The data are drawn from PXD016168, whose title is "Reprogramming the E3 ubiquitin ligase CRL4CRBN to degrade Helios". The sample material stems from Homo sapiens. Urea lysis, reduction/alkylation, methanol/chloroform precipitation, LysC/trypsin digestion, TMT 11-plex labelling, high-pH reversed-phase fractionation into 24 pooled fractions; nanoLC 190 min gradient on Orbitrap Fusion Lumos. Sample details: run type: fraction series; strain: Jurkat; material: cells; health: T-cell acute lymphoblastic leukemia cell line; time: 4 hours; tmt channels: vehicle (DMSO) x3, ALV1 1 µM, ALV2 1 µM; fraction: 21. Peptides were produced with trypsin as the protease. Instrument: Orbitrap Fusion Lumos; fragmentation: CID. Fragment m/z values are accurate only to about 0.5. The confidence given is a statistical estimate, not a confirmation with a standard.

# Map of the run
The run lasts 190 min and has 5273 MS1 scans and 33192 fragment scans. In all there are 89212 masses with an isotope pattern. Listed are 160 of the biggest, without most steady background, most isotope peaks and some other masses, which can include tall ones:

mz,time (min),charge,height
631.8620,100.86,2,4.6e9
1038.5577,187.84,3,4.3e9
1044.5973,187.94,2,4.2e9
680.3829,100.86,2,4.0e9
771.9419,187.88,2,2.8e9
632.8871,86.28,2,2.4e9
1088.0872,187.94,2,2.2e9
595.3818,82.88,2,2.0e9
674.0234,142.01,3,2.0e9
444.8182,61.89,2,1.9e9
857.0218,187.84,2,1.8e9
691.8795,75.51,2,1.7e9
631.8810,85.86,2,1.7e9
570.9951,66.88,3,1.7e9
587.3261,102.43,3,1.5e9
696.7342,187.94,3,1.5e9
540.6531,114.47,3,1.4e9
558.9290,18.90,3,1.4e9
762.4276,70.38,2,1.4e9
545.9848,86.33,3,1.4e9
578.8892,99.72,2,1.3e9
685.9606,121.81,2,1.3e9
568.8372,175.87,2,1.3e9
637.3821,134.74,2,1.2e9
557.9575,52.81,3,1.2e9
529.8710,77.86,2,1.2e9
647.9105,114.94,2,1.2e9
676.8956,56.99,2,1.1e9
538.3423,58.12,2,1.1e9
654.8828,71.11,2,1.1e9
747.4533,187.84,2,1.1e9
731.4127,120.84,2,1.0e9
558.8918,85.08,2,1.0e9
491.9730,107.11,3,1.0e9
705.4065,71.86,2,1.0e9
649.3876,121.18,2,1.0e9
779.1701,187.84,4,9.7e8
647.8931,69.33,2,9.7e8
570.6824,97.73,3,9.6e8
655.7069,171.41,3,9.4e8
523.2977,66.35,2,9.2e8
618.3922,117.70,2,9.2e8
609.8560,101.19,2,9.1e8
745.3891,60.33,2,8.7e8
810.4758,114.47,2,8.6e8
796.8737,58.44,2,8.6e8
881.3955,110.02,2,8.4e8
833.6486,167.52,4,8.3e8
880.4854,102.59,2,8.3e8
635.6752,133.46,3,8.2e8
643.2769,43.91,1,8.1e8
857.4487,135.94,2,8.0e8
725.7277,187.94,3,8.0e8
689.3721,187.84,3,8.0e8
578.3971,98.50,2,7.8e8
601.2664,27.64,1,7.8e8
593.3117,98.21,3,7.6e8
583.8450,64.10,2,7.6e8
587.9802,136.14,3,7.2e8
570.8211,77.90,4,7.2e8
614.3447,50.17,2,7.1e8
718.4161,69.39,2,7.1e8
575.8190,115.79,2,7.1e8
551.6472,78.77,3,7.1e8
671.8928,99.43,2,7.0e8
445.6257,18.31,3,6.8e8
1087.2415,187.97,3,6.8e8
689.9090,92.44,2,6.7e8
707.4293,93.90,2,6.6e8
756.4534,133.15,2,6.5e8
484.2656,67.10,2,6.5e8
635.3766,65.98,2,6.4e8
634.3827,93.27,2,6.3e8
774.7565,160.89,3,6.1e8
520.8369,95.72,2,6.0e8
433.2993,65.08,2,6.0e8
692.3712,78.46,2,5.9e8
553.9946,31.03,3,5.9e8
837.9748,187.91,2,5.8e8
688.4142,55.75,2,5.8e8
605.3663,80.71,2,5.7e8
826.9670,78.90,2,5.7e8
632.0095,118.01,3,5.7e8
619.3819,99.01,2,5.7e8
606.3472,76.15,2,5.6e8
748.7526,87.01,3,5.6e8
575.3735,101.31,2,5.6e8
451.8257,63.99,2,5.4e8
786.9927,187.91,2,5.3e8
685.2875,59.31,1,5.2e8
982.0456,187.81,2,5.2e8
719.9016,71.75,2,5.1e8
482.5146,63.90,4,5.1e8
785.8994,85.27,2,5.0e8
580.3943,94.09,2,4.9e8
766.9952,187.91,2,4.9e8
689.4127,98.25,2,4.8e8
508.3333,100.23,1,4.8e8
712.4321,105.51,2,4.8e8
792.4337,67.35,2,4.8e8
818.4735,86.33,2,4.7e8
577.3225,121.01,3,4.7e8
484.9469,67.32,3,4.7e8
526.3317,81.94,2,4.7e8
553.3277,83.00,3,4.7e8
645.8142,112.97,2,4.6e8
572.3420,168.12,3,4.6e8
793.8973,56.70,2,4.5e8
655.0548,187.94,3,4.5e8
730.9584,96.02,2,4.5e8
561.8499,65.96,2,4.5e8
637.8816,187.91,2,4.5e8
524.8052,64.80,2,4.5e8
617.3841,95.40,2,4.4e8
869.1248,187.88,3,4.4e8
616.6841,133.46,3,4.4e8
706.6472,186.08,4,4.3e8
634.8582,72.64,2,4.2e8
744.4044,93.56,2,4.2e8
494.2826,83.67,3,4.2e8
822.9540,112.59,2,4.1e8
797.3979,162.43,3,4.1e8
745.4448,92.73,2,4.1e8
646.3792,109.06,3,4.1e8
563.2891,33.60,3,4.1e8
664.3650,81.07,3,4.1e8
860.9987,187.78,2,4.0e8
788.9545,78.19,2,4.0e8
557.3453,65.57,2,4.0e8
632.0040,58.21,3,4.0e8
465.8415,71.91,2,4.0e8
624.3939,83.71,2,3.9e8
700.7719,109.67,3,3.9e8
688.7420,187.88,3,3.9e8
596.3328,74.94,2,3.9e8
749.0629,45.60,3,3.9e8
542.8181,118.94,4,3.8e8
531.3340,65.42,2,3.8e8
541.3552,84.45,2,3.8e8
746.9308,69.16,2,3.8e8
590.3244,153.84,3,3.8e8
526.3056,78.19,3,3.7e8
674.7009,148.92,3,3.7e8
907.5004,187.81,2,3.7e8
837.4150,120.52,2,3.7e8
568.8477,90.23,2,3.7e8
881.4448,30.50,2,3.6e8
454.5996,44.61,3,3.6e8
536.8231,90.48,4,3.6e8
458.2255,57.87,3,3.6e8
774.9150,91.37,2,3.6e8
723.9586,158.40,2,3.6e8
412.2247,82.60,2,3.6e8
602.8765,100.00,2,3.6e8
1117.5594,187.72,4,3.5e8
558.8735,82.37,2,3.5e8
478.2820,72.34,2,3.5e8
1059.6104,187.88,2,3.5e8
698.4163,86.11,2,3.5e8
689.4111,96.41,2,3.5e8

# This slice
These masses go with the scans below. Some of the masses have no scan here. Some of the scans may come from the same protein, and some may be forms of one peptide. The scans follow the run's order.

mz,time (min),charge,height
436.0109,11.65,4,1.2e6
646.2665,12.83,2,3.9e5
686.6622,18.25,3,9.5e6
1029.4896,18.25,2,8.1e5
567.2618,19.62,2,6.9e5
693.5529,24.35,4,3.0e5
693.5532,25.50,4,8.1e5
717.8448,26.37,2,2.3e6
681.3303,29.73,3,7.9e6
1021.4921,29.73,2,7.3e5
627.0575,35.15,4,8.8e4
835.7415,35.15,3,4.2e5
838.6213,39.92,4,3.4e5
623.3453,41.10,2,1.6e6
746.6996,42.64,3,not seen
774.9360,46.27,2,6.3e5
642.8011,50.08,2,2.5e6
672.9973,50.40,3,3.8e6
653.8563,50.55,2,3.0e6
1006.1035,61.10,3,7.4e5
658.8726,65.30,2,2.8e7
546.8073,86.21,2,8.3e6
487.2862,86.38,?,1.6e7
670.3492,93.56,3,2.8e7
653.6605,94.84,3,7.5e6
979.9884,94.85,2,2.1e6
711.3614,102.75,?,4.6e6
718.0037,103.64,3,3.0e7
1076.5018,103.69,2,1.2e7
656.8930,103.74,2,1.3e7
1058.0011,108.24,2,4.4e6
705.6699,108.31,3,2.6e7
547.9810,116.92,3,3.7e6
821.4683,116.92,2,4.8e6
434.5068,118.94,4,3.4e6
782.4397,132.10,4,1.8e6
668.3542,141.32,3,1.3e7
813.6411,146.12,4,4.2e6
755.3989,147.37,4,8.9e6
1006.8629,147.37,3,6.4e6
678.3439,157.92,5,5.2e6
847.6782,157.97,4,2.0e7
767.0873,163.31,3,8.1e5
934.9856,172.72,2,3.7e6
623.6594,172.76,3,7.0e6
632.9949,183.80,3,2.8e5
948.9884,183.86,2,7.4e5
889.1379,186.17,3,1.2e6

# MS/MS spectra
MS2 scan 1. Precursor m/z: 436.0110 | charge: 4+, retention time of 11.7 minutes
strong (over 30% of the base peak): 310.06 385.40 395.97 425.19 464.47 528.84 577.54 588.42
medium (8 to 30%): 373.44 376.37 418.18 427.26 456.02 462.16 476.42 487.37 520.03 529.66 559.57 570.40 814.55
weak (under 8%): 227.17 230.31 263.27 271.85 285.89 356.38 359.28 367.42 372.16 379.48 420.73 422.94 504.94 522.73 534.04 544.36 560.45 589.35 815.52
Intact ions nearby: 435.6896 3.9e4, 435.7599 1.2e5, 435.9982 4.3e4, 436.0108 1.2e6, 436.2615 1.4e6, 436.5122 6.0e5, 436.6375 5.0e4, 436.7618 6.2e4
Identified fragments:
395.97	y3++
464.47	y4++
310.06	y4+++
577.54	y6++
528.84	y5++
385.40	y6+++
588.42	b3
487.37	b2
814.55	b5
476.42	b6++
520.03	y5-H2O++
570.40	b3-H2O
376.37	y1
589.35	b3 iso1
359.28	b1
367.42	y2++
815.52	b5 iso1
504.94	b7++
Proposed sequence: (+229.16)-EQTPEHGK(+229.16)K(+229.16)
Estimated probability: 0.99
Close rivals: none found
From: Ribosomal L1 domain-containing protein 1 (RSL1D1, O76021)

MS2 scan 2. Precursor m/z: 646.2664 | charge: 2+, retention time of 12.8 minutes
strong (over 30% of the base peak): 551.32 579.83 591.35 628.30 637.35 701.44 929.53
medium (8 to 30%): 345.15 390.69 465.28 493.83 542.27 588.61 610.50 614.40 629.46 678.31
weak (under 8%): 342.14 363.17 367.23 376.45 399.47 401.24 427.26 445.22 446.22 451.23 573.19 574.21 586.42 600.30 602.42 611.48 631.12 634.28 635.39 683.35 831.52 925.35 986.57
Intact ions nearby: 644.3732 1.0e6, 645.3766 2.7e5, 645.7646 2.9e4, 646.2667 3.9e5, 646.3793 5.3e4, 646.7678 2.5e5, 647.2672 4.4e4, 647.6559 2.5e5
Identified fragments:
551.32	b8++
701.44	b4
579.83	b9++
591.35	y6
637.35	precursor-H2O++
929.53	b6
614.40	b3
493.83	b7++
465.28	b6++
345.15	y4-H2O
678.31	y7
586.42	a3
683.35	b4-H2O
986.57	b7
367.23	b1
363.17	y4
925.35	y9
Proposed sequence: (+229.16)-HSC(+57.02)SPMGDGD
Estimated probability: 0.99
Close rivals: none found
From: Ubiquitin carboxyl-terminal hydrolase 36 (USP36, Q9P275)

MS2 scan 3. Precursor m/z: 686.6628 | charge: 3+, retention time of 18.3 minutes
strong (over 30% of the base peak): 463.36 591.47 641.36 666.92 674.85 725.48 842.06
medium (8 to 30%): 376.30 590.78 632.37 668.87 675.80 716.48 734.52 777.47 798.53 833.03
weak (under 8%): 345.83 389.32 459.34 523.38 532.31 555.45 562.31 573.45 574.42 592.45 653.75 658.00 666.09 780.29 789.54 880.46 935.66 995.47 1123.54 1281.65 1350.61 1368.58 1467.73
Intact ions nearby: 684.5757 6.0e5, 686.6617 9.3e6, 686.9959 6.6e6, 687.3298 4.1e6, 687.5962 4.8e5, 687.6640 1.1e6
Identified fragments:
725.48	b12-H2O++
591.47	y3
842.06	b14++
463.36	y2
641.36	b10++
376.30	y1
632.37	b10-H2O++
777.47	y5
798.53	b13++
833.03	b14-H2O++
590.78	b9++
734.52	b12++
1123.54	b8
789.54	b13-H2O++
573.45	y3-H2O
562.31	b8++
1281.65	b10
592.45	y3 iso1
880.46	b6
995.47	b7
1350.61	b11-H2O
523.38	y8-H2O++
1467.73	b12
935.66	y7
459.34	y7-H2O++
532.31	y8++
389.32	y5++
345.83	y4++
1368.58	b11
Proposed sequence: (+229.16)-ADDM(+15.99)SDDQGTSVQSK(+229.16)
Estimated probability: 0.99
Close rivals: none found
From: Chromatin assembly factor 1 subunit A (CHAF1A, Q13111)

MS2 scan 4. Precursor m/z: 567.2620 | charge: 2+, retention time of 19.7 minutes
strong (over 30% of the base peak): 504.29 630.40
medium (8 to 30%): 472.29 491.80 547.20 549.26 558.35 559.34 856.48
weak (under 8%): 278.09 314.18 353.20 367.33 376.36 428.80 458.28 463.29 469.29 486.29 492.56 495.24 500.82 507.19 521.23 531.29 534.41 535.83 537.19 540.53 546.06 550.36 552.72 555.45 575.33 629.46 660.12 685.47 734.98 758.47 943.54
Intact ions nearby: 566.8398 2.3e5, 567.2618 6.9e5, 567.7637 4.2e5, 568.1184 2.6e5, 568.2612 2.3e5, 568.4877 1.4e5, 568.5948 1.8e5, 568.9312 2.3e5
Identified fragments:
630.40	b4
504.29	y5
558.35	precursor-H2O++
856.48	b6
559.34	b3
575.33	y6
943.54	b7
278.09	y3
486.29	y5-H2O
Proposed sequence: (+229.16)-DDVAPESGD
Estimated probability: 0.99
Close rivals: none found
From: Ribosomal L1 domain-containing protein 1 (RSL1D1, O76021)

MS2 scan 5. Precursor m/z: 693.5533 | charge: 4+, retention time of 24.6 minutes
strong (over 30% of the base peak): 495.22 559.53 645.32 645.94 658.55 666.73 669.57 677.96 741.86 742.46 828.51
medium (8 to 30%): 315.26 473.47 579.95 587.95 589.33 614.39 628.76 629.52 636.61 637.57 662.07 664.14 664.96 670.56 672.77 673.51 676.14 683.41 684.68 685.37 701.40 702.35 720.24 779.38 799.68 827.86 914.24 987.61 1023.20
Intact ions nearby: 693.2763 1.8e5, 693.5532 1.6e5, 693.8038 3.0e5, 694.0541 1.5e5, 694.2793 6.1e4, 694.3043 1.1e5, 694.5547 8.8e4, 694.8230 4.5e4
Identified fragments:
741.86	y10++
645.32	b10++
658.55	y16-H3PO4+++ or y15+++
559.53	b8++
495.22	y10+++
914.24	y14++
701.40	b4
473.47	b6++
827.86	y12++
614.39	b3
315.26	y3++
779.38	y4-NH3 or y12-H3PO4++
720.24	y17+++
702.35	b4 iso1
683.41	b4-H2O
629.52	y3
987.61	y15++
628.76	y8++
799.68	y11++ or b19+++
1023.20	b17-H3PO4++
579.95	y8-H3PO4++
587.95	b9++
Proposed sequence: (+229.16)-HSC(+57.02)SPM(+15.99)GDGDPEAMEES(+79.97)PRK(+229.16)
Estimated probability: 0.85
Close rivals: none found
From: Ubiquitin carboxyl-terminal hydrolase 36 (USP36, Q9P275)

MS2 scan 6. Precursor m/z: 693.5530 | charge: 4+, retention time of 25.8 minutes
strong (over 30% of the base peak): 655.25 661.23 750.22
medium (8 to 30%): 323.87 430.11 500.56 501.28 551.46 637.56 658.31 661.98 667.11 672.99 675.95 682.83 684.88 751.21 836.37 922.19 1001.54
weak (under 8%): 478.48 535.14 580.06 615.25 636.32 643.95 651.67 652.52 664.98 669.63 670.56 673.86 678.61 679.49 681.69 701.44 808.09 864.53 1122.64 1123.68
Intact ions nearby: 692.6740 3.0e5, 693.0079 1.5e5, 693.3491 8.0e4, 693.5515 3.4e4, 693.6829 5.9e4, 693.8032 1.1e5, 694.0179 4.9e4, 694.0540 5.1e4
Identified fragments:
750.22	b12++ or y10++
637.56	b10++
500.56	y10+++
922.19	y14++
836.37	y12++
551.46	b8++
652.52	y9-H3PO4++
615.25	y14+++
Proposed sequence: (+229.16)-HSC(+57.02)SPMGDGDPEAM(+15.99)EES(+79.97)PRK(+229.16)
Estimated probability: 0.45
Close rivals: none found
From: Ubiquitin carboxyl-terminal hydrolase 36 (USP36, Q9P275), if the peptide is right

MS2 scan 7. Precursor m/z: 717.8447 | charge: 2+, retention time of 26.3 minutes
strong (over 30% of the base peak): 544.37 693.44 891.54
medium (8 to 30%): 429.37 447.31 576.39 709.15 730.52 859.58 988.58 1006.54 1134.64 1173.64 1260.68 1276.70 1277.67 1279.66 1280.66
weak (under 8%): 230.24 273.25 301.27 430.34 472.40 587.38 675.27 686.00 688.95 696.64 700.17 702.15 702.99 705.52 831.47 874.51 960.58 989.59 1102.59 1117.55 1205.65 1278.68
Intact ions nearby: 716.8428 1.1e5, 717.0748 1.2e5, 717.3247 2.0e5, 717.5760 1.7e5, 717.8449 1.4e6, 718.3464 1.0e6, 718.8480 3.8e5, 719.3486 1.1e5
Identified fragments:
891.54	y7
544.37	b3
859.58	b5
988.58	b6
709.15	precursor-H2O++
447.31	y4
576.39	y5
1134.64	y9
429.37	b2
1260.68	b9
730.52	b4
1006.54	y8
1173.64	b8
1102.59	b7
301.27	b1
705.52	y6
1117.55	y9-NH3
960.58	a6
874.51	y7-NH3
831.47	a5
273.25	a1
Proposed sequence: (+229.16)-AQDWEENASR
Estimated probability: 0.99
Close rivals: none found
From: Midasin (MDN1, Q9NU22)

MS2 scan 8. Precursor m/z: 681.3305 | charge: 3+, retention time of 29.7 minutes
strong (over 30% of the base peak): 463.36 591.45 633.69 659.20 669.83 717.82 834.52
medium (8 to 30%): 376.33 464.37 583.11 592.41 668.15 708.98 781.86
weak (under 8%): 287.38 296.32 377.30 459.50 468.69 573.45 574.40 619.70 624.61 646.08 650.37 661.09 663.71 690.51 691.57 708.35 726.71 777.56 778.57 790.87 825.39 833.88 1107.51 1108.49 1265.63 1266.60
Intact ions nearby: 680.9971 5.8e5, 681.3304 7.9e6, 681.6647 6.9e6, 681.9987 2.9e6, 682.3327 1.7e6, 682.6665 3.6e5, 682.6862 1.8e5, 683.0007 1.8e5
Against scan 3, this peptide measures about 16.00 Da lighter. The peaks in common include that scan's y1, y2, y3 and y5. Shifted by that mass, divided by the ion's charge: that scan's b8 to 1107.51, b9++ to 583.11, b10 to 1265.63, b10++ to 633.69, b14++ to 833.88.
Identified fragments:
591.45	y3
463.36	y2
633.69	b10++
592.41	y3 iso1
668.15	b11-H2O++
376.33	y1
583.11	b9++
464.37	y2 iso1
690.51	y4
777.56	y5
833.88	b14++
573.45	y3-H2O
377.30	y1 iso1
778.57	y5 iso1
691.57	y4 iso1
459.50	y7-H2O++
1107.51	b8
296.32	y3++
1265.63	b10
Proposed sequence: (+229.16)-ADDMSDDQGTSVQSK(+229.16)
Estimated probability: 0.90
Close rivals: none found
From: Chromatin assembly factor 1 subunit A (CHAF1A, Q13111)

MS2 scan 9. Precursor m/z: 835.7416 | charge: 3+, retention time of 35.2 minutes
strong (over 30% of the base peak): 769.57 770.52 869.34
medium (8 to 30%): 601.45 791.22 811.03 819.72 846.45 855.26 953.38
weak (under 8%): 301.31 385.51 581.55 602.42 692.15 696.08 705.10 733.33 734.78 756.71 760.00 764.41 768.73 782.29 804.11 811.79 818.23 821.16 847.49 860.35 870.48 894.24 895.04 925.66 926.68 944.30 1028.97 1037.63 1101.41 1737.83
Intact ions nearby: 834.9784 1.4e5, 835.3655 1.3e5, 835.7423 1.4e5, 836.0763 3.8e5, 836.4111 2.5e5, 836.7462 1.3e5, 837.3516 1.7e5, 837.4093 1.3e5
Identified fragments:
769.57	y5
770.52	y5 iso1
819.72	b13++
791.22	b12++
601.45	y3
953.38	b16++
1737.83	y14
385.51	y5++
925.66	y7
301.31	y3++
705.10	b10++
696.08	b10-H2O++
733.33	b11++
926.68	y7 iso1
581.55	b8++
602.42	y3 iso1
Proposed sequence: (+229.16)-QGSEHTYESC(+57.02)GDGVPAPQK(+229.16)
Estimated probability: 0.99
Close rivals: none found
From: Ubiquitin carboxyl-terminal hydrolase 36 (USP36, Q9P275)

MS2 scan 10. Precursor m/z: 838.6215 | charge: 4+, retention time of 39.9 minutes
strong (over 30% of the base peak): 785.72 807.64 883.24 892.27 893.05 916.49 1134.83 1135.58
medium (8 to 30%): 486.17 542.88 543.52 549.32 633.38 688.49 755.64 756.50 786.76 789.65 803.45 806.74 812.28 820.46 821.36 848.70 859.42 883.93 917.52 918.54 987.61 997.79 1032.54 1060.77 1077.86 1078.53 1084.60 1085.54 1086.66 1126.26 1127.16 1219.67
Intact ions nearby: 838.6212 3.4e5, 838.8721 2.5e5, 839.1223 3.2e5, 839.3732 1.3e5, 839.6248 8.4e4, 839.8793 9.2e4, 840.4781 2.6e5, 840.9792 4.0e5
Identified fragments:
892.27	b12++ or y24+++
1134.83	b17++
916.49	y9
785.72	y16++
1084.60	y11
755.64	b9++
917.52	y9 iso1
542.88	y11++
1085.54	y11 iso1
997.79	b15++
1077.86	b16++
859.42	y8
987.61	y10
688.49	y6
633.38	b7++
848.70	b11++ or y18-H2O++
549.32	b3
Proposed sequence: (+229.16)-GFDEDK(+229.16)DEDEGSPGGC(+57.02)NPAGGNGGDFHR
Estimated probability: 0.90
Close rivals: none found
From: Ubiquitin carboxyl-terminal hydrolase 35 (USP35, Q9P2H5)

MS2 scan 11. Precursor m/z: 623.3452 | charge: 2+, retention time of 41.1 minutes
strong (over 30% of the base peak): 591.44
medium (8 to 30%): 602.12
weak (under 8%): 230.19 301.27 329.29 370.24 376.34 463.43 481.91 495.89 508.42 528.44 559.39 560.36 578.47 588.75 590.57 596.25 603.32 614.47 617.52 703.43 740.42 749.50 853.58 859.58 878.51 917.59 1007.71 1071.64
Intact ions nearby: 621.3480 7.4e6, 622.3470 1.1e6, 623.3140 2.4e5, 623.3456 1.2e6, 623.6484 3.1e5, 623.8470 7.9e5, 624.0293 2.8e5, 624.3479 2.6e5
Identified fragments:
1071.64	b8
859.58	b6
614.47	precursor-H2O++
Proposed sequence: (+229.16)-VLM(+15.99)GNVPDR
Estimated probability: 0.90
Close rivals: none found
From: Protein FAM98C (FAM98C, Q17RN3)

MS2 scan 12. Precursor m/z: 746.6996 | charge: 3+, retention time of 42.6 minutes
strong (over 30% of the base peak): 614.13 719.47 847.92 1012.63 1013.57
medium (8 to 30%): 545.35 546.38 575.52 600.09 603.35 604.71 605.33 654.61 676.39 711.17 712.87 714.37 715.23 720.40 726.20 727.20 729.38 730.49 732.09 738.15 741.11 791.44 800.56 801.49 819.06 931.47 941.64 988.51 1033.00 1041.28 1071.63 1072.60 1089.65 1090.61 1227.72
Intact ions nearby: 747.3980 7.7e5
Identified fragments:
1012.63	y10
614.13	b10++
545.35	y5
1089.65	b9
800.56	y8
729.38	y7
603.35	b3
1071.63	b9-H2O
575.52	y11++
801.49	y8 iso1
546.38	y5 iso1
654.61	y13++
741.11	precursor-H2O+++
988.51	b8
931.47	b7
Proposed sequence: (+229.16)-EEDSLGAGTHPDAAIPSGER
Estimated probability: 0.90
Close rivals: none found
From: Ubiquitin carboxyl-terminal hydrolase 35 (USP35, Q9P2H5)

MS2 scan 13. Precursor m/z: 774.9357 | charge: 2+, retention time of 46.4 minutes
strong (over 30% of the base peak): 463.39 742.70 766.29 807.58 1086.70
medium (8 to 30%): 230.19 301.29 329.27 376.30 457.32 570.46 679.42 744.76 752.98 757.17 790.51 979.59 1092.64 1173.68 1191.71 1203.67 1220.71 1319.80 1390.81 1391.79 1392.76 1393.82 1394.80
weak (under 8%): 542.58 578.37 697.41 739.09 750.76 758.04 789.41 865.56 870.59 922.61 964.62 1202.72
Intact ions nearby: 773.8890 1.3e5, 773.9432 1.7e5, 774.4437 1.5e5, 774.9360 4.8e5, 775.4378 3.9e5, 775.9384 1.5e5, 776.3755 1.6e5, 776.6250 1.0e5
Identified fragments:
742.70	b5
1086.70	b8
463.39	y2
807.58	y5
766.29	precursor-H2O++
979.59	y7
457.32	b2
1092.64	y8
329.27	b1
1203.67	y9-NH3
1220.71	y9
570.46	b3
790.51	y5-NH3
376.30	y1
1173.68	b9
679.42	y4
301.29	a1
789.41	y5-H2O
1202.72	y9-H2O
922.61	y6
578.37	y3
870.59	b6
542.58	a3
Proposed sequence: (+229.16)-VQLGDQTDSK(+229.16)
Estimated probability: 0.99
Close rivals: none found
From: Midasin (MDN1, Q9NU22)

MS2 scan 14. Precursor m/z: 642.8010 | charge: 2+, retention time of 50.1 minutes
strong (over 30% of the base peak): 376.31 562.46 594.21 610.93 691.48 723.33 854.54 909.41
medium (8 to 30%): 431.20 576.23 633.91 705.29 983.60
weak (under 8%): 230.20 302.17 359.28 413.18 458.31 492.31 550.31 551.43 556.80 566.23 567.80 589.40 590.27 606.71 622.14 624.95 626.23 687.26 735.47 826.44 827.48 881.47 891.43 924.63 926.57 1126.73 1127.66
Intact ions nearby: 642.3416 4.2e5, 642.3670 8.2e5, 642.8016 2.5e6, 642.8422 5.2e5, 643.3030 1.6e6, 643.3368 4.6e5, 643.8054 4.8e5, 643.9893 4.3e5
Identified fragments:
562.46	y2
376.31	y1
691.48	y3
723.33	b6
909.41	b7
854.54	y4
594.21	b5
633.91	precursor-H2O++
431.20	b4
705.29	b6-H2O
983.60	y5
576.23	b5-H2O
302.17	b3
891.43	b7-H2O
413.18	b4-H2O
359.28	y1-NH3
881.47	a7
566.23	a5
556.80	y6++
492.31	y5++
Proposed sequence: DGEEYEWK(+229.16)
Estimated probability: 0.99
Close rivals: none found
From: Isoform 6 of Sodium bicarbonate cotransporter 3 (SLC4A7, Q9Y6M7-6) (or a close relative)

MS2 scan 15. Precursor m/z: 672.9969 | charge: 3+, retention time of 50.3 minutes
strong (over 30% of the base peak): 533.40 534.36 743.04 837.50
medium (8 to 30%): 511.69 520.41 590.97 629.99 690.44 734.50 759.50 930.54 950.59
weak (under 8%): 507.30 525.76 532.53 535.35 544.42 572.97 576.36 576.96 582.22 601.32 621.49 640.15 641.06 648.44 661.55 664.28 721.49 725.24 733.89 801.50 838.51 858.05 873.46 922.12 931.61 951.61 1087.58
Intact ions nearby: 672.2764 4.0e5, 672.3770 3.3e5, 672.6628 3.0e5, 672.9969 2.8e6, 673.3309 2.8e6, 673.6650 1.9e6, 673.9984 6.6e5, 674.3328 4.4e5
Identified fragments:
743.04	y12++
533.40	b3
837.50	y6
950.59	y7
590.97	b9++
930.54	b7
629.99	y10++
690.44	y5
759.50	b5
544.42	y8++
838.51	y6 iso1
873.46	b6
922.12	b14++
572.97	y9++
951.61	y7 iso1
576.36	y4
721.49	b11++
931.61	b7 iso1
1087.58	y8
801.50	b12++
858.05	b13++
Proposed sequence: (+229.16)-STDPENGHIFNC(+57.02)IQR
Estimated probability: 0.99
Close rivals: none found
From: Glutathione S-transferase 3, mitochondrial (MGST3, O14880)

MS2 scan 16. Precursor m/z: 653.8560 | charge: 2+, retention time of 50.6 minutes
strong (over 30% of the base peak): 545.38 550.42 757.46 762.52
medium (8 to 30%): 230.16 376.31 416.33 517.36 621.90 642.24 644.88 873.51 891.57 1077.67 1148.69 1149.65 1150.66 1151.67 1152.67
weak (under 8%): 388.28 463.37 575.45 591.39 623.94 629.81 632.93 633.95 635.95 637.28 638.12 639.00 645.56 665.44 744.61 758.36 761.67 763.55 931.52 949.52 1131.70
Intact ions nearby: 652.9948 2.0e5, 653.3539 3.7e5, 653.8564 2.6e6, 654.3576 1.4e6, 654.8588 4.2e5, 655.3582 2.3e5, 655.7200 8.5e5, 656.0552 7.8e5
Identified fragments:
762.52	y5
545.38	b2
550.42	y3
757.46	b4
891.57	y6
416.33	b1
644.88	precursor-H2O++
642.24	b3
517.36	a2
873.51	y6-H2O
376.31	y1
388.28	a1
463.37	y2
931.52	b6
763.55	y5 iso1
744.61	y5-H2O
758.36	b4 iso1
665.44	y4
Proposed sequence: (+229.16)-WEPDSSK(+229.16)
Estimated probability: 0.99
Close rivals: none found
From: Kinetochore-associated protein 1 (KNTC1, P50748)

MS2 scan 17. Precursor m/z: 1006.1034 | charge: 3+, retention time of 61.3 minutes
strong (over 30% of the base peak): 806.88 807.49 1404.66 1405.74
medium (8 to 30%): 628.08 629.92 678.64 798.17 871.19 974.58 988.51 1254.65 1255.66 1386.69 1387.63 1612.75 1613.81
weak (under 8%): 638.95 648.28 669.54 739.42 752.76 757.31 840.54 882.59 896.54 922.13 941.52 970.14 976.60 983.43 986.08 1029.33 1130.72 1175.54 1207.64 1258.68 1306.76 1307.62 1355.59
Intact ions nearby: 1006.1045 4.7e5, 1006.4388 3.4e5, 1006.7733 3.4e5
Identified fragments:
806.88	y14++
1404.66	b11
1405.74	b11 iso1
1254.65	y11
1255.66	y11 iso1
1612.75	y14
1386.69	b11-H2O
678.64	y12++
628.08	y11++
871.19	y15++
798.17	y14-H2O++
739.42	b5-H2O
1175.54	b9
757.31	b5
1130.72	y20++
1355.59	y12
941.52	b7-H2O
986.08	y17++
1307.62	b11-H3PO4 iso1
1306.76	b11-H3PO4
896.54	y7
983.43	y8
669.54	y12-H2O++
Proposed sequence: (+229.16)-S(+79.97)SSSVTTSETQPC(+57.02)TPSSSDYSDLQR
Estimated probability: 0.35
Close rivals: (+229.16)-SS(+79.97)SSVTTSETQPC(+57.02)TPSSSDYSDLQR - 0.30; (+229.16)-SSS(+79.97)SVTTSETQPC(+57.02)TPSSSDYSDLQR - 0.15; (+229.16)-SSSS(+79.97)VTTSETQPC(+57.02)TPSSSDYSDLQR - 0.05
From: Vasodilator-stimulated phosphoprotein (VASP, P50552)

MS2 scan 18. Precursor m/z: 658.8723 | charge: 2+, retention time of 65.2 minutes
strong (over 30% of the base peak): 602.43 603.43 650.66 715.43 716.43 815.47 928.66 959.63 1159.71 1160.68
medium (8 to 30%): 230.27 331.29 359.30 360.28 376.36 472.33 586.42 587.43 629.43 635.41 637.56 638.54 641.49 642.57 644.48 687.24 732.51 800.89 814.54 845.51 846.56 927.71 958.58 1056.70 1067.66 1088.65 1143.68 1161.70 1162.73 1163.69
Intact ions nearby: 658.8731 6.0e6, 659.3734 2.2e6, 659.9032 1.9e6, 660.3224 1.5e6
Identified fragments:
715.43	b4
602.43	y5
814.54	b5
359.30	b1
927.71	b6
845.51	y7
586.42	b3
472.33	b2
958.58	y8
331.29	a1
Proposed sequence: (+229.16)-ELNEVLQSR
Estimated probability: 0.99
Close rivals: none found
From: Midasin (MDN1, Q9NU22)

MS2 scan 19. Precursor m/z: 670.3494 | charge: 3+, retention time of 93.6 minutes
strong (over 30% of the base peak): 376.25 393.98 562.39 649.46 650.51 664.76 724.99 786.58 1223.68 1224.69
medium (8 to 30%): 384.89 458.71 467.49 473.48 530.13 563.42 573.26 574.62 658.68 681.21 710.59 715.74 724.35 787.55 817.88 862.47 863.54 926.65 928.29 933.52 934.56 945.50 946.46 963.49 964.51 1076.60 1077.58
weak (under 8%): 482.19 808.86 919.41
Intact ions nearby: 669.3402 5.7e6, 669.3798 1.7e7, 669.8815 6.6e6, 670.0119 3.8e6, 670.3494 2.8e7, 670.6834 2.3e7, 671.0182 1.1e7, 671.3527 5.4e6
Identified fragments:
649.46	y3
664.76	precursor-H2O+++
562.39	y2
650.51	y3 iso1
786.58	y4
376.25	y1
1223.68	b8
393.98	y4++
473.48	b6-H2O++
1076.60	b7
563.42	y2 iso1
681.21	b9++
862.47	b5
574.62	y7++
963.49	b6
945.50	b6-H2O
467.49	y5++
933.52	y5
964.51	b6 iso1
724.35	b10++
863.54	b5 iso1
573.26	b3
946.46	b6-H2O iso1
482.19	b6++
Proposed sequence: (+229.16)-QQSC(+57.02)ETLFHSWK(+229.16)
Estimated probability: 0.99
Close rivals: none found
From: Midasin (MDN1, Q9NU22)

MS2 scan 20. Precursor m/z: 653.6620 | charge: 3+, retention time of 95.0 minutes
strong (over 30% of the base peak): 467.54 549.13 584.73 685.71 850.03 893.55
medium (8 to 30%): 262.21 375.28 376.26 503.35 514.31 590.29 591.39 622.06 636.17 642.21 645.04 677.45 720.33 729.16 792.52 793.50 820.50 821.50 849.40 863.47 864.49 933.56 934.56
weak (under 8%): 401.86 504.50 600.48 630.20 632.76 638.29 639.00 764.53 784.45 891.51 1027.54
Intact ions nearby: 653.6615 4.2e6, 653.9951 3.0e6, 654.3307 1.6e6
Identified fragments:
549.13	b7++
584.73	b8++
685.71	y12++ or b10++
467.54	b6++
792.52	y7
642.21	b9++
933.56	b6
590.29	y5 or b3
262.21	y2
863.47	y8
820.50	b5
375.28	y3
677.45	y6
503.35	y4
821.50	b5 iso1
849.40	b13++
729.16	b11++
Proposed sequence: (+229.16)-C(+57.02)VTTELYADSSQLSR
Estimated probability: 0.99
Close rivals: none found
From: BCL-6 corepressor (BCOR, Q6W2J9)

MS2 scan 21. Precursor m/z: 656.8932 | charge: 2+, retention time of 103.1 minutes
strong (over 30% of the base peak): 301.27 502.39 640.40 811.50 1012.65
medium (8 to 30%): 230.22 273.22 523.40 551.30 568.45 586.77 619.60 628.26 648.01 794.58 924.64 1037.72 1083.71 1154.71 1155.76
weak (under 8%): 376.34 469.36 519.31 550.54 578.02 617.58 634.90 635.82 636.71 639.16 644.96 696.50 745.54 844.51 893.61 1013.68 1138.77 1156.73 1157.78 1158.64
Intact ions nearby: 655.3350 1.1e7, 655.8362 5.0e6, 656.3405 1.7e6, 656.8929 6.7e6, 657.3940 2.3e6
Identified fragments:
1012.65	y9
502.39	y4
811.50	b6
301.27	b1
648.01	precursor-H2O++
273.22	a1
568.45	b4
1037.72	b8
924.64	b7
794.58	b6-NH3
550.54	b4-H2O
1138.77	b9
469.36	b3
1013.68	y9 iso1
696.50	b5
844.51	y7
745.54	y6
Proposed sequence: (+229.16)-APAVQDLLTR
Estimated probability: 0.99
Close rivals: none found
From: Midasin (MDN1, Q9NU22)

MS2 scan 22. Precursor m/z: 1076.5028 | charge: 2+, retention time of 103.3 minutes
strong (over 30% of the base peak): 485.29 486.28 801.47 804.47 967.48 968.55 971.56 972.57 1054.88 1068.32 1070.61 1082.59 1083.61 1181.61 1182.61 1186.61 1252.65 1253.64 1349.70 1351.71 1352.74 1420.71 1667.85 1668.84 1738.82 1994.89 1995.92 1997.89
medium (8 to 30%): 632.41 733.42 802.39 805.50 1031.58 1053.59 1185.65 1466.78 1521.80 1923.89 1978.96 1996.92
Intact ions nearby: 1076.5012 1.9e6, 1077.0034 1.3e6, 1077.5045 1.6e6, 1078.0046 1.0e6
Identified fragments:
485.29	y3
1082.59	b8
804.47	b6
1667.85	b14
971.56	y8
1252.65	b10
967.48	b7
1181.61	b9
1351.71	b11
486.28	y3 iso1
801.47	y6
1070.61	y9
733.42	b5
805.50	b6 iso1
1185.65	y10
1053.59	y9-NH3
632.41	b4
Proposed sequence: (+229.16)-GQGC(+57.02)TAYDVAVNSDFYR
Estimated probability: 0.99
Close rivals: none found
From: PIH1 domain-containing protein 1 (PIH1D1, Q9NWS0)

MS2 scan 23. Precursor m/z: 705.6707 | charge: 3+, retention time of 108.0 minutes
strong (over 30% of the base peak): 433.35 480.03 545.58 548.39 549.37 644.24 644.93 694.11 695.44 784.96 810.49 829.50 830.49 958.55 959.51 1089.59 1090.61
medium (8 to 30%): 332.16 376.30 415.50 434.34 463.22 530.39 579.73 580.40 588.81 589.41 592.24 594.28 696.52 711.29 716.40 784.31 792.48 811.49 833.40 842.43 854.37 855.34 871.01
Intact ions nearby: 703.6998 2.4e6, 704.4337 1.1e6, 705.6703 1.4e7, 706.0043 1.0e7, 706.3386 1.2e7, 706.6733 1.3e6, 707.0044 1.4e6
Identified fragments:
433.35	y2
548.39	y3
829.50	b6
958.55	b7
545.58	b8++
810.49	y5
480.03	b7++
1089.59	b8
549.37	y3 iso1
695.44	y4
644.24	y9++ or b10-H2O++
579.73	y8++ or b9-H2O++
434.34	y2 iso1
588.81	b9++
376.30	y1
711.29	b11++
716.40	b5
696.52	y4 iso1
530.39	y3-H2O
792.48	y5-H2O
Proposed sequence: (+229.16)-GEDNAIEMSEDFDGK(+229.16)
Estimated probability: 0.99
Close rivals: none found
From: Midasin (MDN1, Q9NU22)

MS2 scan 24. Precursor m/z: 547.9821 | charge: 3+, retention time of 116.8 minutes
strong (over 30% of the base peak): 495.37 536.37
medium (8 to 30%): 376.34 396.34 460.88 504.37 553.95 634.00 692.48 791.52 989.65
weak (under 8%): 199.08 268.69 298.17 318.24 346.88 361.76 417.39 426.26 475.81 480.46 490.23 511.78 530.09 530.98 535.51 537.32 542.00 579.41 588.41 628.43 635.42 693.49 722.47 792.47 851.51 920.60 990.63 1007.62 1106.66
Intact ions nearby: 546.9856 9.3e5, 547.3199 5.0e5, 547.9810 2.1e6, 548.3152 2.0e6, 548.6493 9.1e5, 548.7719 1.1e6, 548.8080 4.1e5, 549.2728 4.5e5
Identified fragments:
536.37	y2
495.37	b7-H2O++
989.65	b7-H2O
396.34	b5++
504.37	b7++
460.88	b6++
376.34	y1
791.52	b5
692.48	b4
634.00	b9++
553.95	b8++
361.76	y4++
537.32	y2 iso1
268.69	y2++
920.60	b6
635.42	y3
426.26	y5++
722.47	y4
318.24	y3++
990.63	b7-H2O iso1
542.00	precursor-H2O+++
1007.62	b7
579.41	b3
417.39	y5-H2O++
1106.66	b8
693.49	b4 iso1
792.47	b5 iso1
851.51	y5
Proposed sequence: (+229.16)-SYVLVESVC(+57.02)K(+229.16)
Estimated probability: 0.99
Close rivals: none found
From: Midasin (MDN1, Q9NU22)

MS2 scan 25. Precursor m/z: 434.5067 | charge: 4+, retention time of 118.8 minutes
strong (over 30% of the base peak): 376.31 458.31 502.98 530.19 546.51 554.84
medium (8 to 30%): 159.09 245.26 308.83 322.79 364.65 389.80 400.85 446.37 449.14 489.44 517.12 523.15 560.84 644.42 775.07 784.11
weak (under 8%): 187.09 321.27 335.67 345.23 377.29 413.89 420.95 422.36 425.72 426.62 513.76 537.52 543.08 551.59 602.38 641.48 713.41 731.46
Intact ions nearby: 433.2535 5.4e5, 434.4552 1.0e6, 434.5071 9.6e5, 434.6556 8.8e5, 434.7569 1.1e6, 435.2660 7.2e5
Identified fragments:
546.51	y7++
502.98	y6++
376.31	y1
458.31	b2
446.37	y5++
364.65	y7+++
389.80	y4++
322.79	b3++
159.09	imm. W
644.42	b3
731.46	b4
537.52	y7-H2O++
321.27	y3++
713.41	b4-H2O
377.29	y1 iso1
345.23	b1
413.89	b5-H2O++
641.48	y3
Proposed sequence: (+229.16)-DLWSLLHHQK(+229.16)
Estimated probability: 0.99
Close rivals: none found
From: Midasin (MDN1, Q9NU22)

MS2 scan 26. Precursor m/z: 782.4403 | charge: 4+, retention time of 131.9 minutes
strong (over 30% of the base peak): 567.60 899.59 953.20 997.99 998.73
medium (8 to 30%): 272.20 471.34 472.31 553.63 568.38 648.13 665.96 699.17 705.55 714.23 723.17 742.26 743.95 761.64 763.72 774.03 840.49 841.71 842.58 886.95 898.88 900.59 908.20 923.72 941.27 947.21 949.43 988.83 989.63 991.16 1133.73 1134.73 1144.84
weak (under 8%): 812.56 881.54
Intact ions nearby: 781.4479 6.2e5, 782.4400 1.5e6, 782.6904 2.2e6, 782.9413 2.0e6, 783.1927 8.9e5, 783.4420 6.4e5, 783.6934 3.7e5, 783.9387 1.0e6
Identified fragments:
997.99	y17++
567.60	b8++
899.59	b6
648.13	y10++
900.59	b6 iso1
471.34	b2
840.49	y8
272.20	y2
742.26	y12++
1133.73	b8
898.88	y15++
1134.73	b8 iso1
949.43	y16++
723.17	b11++
472.31	b2 iso1
908.20	b15-H2O++
812.56	b5
881.54	b6-H2O
Proposed sequence: (+229.16)-LQPPFSPHPTLLSSTPK(+229.16)PPGTSEPR
Estimated probability: 0.99
Close rivals: none found
From: Ubiquitin carboxyl-terminal hydrolase 36 (USP36, Q9P275)

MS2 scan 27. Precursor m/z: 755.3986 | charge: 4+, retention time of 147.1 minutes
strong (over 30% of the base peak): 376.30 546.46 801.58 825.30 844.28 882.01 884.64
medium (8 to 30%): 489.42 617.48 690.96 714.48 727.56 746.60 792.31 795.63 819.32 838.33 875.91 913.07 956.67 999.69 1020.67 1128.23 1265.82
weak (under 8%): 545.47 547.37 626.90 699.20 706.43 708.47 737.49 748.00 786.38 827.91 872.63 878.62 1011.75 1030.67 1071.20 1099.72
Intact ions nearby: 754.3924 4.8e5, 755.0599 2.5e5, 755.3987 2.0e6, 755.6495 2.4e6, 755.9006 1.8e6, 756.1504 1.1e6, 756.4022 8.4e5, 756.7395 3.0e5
Identified fragments:
546.46	y3
376.30	y1
617.48	y4
1020.67	b16++
489.42	y2
913.07	b14++
690.96	b10++
746.60	y5-H2O
956.67	b15++
1128.23	b19++
1265.82	b22++
547.37	y3 iso1
786.38	b5
1071.20	b17++
827.91	b12++
878.62	y7
1099.72	b18++
1011.75	b16-H2O++
748.00	b11++
Proposed sequence: (+229.16)-EVQTVSEHIQNC(+57.02)LGSQTGGFAGIK(+229.16)
Estimated probability: 0.99
Close rivals: none found
From: Midasin (MDN1, Q9NU22)

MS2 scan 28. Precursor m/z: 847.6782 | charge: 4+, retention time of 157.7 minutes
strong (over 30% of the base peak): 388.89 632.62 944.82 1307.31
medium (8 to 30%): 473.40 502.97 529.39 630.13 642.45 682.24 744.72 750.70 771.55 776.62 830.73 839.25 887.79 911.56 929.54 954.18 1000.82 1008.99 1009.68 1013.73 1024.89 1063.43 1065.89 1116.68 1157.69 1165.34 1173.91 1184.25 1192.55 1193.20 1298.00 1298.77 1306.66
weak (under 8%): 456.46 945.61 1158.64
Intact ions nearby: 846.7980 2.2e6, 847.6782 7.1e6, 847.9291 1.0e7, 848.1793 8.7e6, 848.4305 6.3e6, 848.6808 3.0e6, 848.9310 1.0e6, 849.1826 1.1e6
Identified fragments:
388.89	y4++
632.62	y9++
944.82	y14++
502.97	y6++
630.13	y14+++ or b10++
1306.66	b22++
750.70	y11++
771.55	b5
473.40	y2
529.39	b3
682.24	y10++
1063.43	b17++
744.72	y17+++
830.73	y12++
1024.89	y25+++
1008.99	y15++
887.79	y13++
1173.91	y18++
954.18	y23+++
776.62	y4
1065.89	y16++
929.54	b7
1157.69	b9
1192.55	b20++
642.45	b4
1013.73	b16++
911.56	b7-H2O
1158.64	b9 iso1
456.46	y2-NH3
Proposed sequence: (+229.16)-SPDLEASLDTLENNC(+57.02)HVGSDIDFRPK(+229.16)
Estimated probability: 0.99
Close rivals: none found
From: Chromatin assembly factor 1 subunit A (CHAF1A, Q13111)

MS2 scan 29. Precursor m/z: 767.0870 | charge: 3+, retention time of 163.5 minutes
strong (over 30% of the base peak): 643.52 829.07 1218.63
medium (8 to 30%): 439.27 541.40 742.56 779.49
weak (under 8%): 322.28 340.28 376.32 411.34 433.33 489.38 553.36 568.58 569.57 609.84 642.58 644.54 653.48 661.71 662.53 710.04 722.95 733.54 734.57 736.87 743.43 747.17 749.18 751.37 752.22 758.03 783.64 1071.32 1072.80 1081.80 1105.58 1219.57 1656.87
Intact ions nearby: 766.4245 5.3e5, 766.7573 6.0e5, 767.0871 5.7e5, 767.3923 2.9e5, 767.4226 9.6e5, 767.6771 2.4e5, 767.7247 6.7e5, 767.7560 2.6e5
Identified fragments:
829.07	b13++
643.52	y4
1218.63	b9
779.49	b12++
541.40	y8++
742.56	y5
1081.80	y8
609.84	b9++
743.43	y5 iso1
322.28	y4++
662.53	y10++
1105.58	b8
1656.87	b13
433.33	y2
553.36	b8++
644.54	y4 iso1
1219.57	b9 iso1
722.95	b11++
653.48	y10-H2O++
376.32	y1
Proposed sequence: (+229.16)-ATNESEDEIPQ(+0.98)LVPIGK(+229.16)
Estimated probability: 0.85
Close rivals: none found
From: Ribosomal L1 domain-containing protein 1 (RSL1D1, O76021)

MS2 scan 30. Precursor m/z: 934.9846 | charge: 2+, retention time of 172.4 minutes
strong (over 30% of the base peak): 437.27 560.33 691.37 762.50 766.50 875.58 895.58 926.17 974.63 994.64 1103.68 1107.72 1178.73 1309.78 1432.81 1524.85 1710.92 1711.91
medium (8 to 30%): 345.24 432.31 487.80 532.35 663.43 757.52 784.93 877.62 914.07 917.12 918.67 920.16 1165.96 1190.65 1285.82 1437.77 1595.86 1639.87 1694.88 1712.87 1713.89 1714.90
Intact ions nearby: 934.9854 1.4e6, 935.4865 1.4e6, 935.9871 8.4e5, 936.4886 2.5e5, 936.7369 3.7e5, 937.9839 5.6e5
Identified fragments:
875.58	b6
766.50	y6
762.50	b5
1524.85	y13
1178.73	y10
1103.68	b8
974.63	b7
994.64	y8
1107.72	y9
1309.78	y11
691.37	b4
895.58	y7
560.33	b3
1432.81	b11
926.17	precursor-H2O++
437.27	y3
345.24	b1
1694.88	b13
1437.77	y12
1190.65	b9
1595.86	b12
532.35	a3
1285.82	b10-H2O
432.31	b2
663.43	a4
877.62	y7-H2O
Proposed sequence: (+229.16)-DSQMALVESLEYVR
Estimated probability: 0.99
Close rivals: none found
From: Midasin (MDN1, Q9NU22)

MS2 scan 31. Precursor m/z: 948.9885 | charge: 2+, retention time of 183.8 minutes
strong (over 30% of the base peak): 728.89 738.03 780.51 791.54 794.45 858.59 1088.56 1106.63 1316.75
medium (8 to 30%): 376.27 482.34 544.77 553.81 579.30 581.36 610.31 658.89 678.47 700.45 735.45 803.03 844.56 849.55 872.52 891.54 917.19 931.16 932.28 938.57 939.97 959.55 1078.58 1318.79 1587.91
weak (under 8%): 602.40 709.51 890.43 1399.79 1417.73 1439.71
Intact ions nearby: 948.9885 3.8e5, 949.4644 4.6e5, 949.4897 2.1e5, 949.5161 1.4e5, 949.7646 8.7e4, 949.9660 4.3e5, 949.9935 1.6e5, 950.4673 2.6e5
Identified fragments:
858.59	b14++
1106.63	b8
791.54	y7
1088.56	b8-H2O
794.45	b13++
738.03	b12++
1316.75	b10
579.30	b3
1587.91	b13
872.52	b6
1318.79	y12
939.97	precursor-H2O++
658.89	b10++
959.55	b7
610.31	y11++
844.56	a6
581.36	y5
938.57	y8
678.47	b4
735.45	b5
1078.58	a8
553.81	b8++
602.40	b9++
1399.79	b11-H2O
1417.73	b11
709.51	b11++
Proposed sequence: (+229.16)-SFDVGHSFPITGIQY
Estimated probability: 0.99
Close rivals: none found
From: F-box/WD repeat-containing protein 9 (FBXW9, Q5XUX1)

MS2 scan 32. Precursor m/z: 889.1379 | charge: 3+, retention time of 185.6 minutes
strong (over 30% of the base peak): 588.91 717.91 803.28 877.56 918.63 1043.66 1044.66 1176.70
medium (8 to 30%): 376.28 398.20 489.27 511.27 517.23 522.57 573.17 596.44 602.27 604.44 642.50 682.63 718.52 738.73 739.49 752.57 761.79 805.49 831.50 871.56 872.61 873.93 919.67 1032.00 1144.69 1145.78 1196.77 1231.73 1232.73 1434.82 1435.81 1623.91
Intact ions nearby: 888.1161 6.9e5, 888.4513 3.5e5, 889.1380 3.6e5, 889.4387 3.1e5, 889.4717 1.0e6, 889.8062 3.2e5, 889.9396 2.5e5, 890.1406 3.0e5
Identified fragments:
1043.66	y7
1044.66	y7 iso1
803.28	b14-H2O++
918.63	b6
717.91	b12++
522.57	y7++
511.27	b3-H2O
1145.78	b20++
604.44	y3
1032.00	b18++
573.17	y8++
761.79	b13++
489.27	y2
596.44	b9++
642.50	b4
376.28	y1
752.57	b13-H2O++
1144.69	y8
805.49	b5
1231.73	y9
1434.82	b12
682.63	b11++
Proposed sequence: (+229.16)-GLEIYISGEGDASTPDNLDLK(+229.16)
Estimated probability: 0.99
Close rivals: none found
From: Midasin (MDN1, Q9NU22)

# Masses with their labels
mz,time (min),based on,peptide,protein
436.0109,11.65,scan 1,(+229.16)-EQTPEHGK(+229.16)K(+229.16),RSL1D1
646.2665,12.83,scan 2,(+229.16)-HSC(+57.02)SPMGDGD,USP36
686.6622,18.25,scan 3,(+229.16)-ADDM(+15.99)SDDQGTSVQSK(+229.16),CHAF1A
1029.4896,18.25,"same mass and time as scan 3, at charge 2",(+229.16)-ADDM(+15.99)SDDQGTSVQSK(+229.16),CHAF1A
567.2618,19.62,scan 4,(+229.16)-DDVAPESGD,RSL1D1
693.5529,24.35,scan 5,(+229.16)-HSC(+57.02)SPM(+15.99)GDGDPEAMEES(+79.97)PRK(+229.16),USP36
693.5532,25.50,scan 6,(+229.16)-HSC(+57.02)SPMGDGDPEAM(+15.99)EES(+79.97)PRK(+229.16) (only a guess),"USP36, if the peptide is right"
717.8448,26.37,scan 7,(+229.16)-AQDWEENASR,MDN1
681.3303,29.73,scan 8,(+229.16)-ADDMSDDQGTSVQSK(+229.16),CHAF1A
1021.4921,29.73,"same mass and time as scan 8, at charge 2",(+229.16)-ADDMSDDQGTSVQSK(+229.16),CHAF1A
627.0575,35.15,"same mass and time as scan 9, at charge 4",(+229.16)-QGSEHTYESC(+57.02)GDGVPAPQK(+229.16),USP36
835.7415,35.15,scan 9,(+229.16)-QGSEHTYESC(+57.02)GDGVPAPQK(+229.16),USP36
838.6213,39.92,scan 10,(+229.16)-GFDEDK(+229.16)DEDEGSPGGC(+57.02)NPAGGNGGDFHR,USP35
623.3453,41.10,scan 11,(+229.16)-VLM(+15.99)GNVPDR,FAM98C
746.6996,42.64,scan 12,(+229.16)-EEDSLGAGTHPDAAIPSGER,USP35
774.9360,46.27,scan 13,(+229.16)-VQLGDQTDSK(+229.16),MDN1
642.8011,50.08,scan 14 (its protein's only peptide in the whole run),DGEEYEWK(+229.16),SLC4A7 (or a close relative) (rests on one peptide)
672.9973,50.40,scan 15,(+229.16)-STDPENGHIFNC(+57.02)IQR,MGST3
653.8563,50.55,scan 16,(+229.16)-WEPDSSK(+229.16),KNTC1
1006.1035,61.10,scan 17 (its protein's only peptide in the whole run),(+229.16)-S(+79.97)SSSVTTSETQPC(+57.02)TPSSSDYSDLQR (site uncertain),VASP (rests on one peptide)
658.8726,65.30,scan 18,(+229.16)-ELNEVLQSR,MDN1
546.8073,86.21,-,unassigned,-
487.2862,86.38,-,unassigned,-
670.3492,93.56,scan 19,(+229.16)-QQSC(+57.02)ETLFHSWK(+229.16),MDN1
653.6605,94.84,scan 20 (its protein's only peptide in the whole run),(+229.16)-C(+57.02)VTTELYADSSQLSR,BCOR (rests on one peptide)
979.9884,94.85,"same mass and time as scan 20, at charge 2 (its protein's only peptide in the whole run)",(+229.16)-C(+57.02)VTTELYADSSQLSR,BCOR (rests on one peptide)
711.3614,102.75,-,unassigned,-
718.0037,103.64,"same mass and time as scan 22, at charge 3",(+229.16)-GQGC(+57.02)TAYDVAVNSDFYR,PIH1D1
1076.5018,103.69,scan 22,(+229.16)-GQGC(+57.02)TAYDVAVNSDFYR,PIH1D1
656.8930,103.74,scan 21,(+229.16)-APAVQDLLTR,MDN1
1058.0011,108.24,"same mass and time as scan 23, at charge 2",(+229.16)-GEDNAIEMSEDFDGK(+229.16),MDN1
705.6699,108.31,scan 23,(+229.16)-GEDNAIEMSEDFDGK(+229.16),MDN1
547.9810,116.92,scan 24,(+229.16)-SYVLVESVC(+57.02)K(+229.16),MDN1
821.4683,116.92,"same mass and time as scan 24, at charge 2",(+229.16)-SYVLVESVC(+57.02)K(+229.16),MDN1
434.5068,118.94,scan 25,(+229.16)-DLWSLLHHQK(+229.16),MDN1
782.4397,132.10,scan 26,(+229.16)-LQPPFSPHPTLLSSTPK(+229.16)PPGTSEPR,USP36
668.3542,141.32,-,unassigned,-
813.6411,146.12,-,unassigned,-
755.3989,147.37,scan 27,(+229.16)-EVQTVSEHIQNC(+57.02)LGSQTGGFAGIK(+229.16),MDN1
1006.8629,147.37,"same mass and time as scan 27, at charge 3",(+229.16)-EVQTVSEHIQNC(+57.02)LGSQTGGFAGIK(+229.16),MDN1
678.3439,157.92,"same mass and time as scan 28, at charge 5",(+229.16)-SPDLEASLDTLENNC(+57.02)HVGSDIDFRPK(+229.16),CHAF1A
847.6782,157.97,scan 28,(+229.16)-SPDLEASLDTLENNC(+57.02)HVGSDIDFRPK(+229.16),CHAF1A
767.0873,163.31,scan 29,(+229.16)-ATNESEDEIPQ(+0.98)LVPIGK(+229.16),RSL1D1
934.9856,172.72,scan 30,(+229.16)-DSQMALVESLEYVR,MDN1
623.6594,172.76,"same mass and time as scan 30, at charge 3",(+229.16)-DSQMALVESLEYVR,MDN1
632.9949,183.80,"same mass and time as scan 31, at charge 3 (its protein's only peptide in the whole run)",(+229.16)-SFDVGHSFPITGIQY,FBXW9 (rests on one peptide)
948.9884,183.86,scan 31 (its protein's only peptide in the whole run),(+229.16)-SFDVGHSFPITGIQY,FBXW9 (rests on one peptide)
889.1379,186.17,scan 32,(+229.16)-GLEIYISGEGDASTPDNLDLK(+229.16),MDN1

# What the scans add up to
- Scans 1, 4 and 29: 3 peptides of Ribosomal L1 domain-containing protein 1 (RSL1D1, O76021). These scans cover residues 319-327, 338-346 and 357-373 of its 490 residues.
- Scans 2, 5, 9 and 26: 4 peptides of Ubiquitin carboxyl-terminal hydrolase 36 (USP36, Q9P275). These scans cover residues 84-102, 751-775 and 936-955 of its 1123 residues. Scan 6 may belong here too.
- Scans 3, 8 and 28: 2 peptides of Chromatin assembly factor 1 subunit A (CHAF1A, Q13111). These scans cover residues 50-90 of its 956 residues.
- Scans 7, 13, 18, 19, 21, 23, 24, 25, 27, 30 and 32: 11 peptides of Midasin (MDN1, Q9NU22). These scans cover residues 301-310, 357-366, 480-488, 2307-2327, 2773-2796, 2990-2999, 3340-3349, 3784-3793, 4406-4417, 4454-4467 and 4722-4736 of its 5596 residues.
- Scans 10 and 12: 2 peptides of Ubiquitin carboxyl-terminal hydrolase 35 (USP35, Q9P2H5). These scans cover residues 732-751 and 988-1015 of its 1018 residues.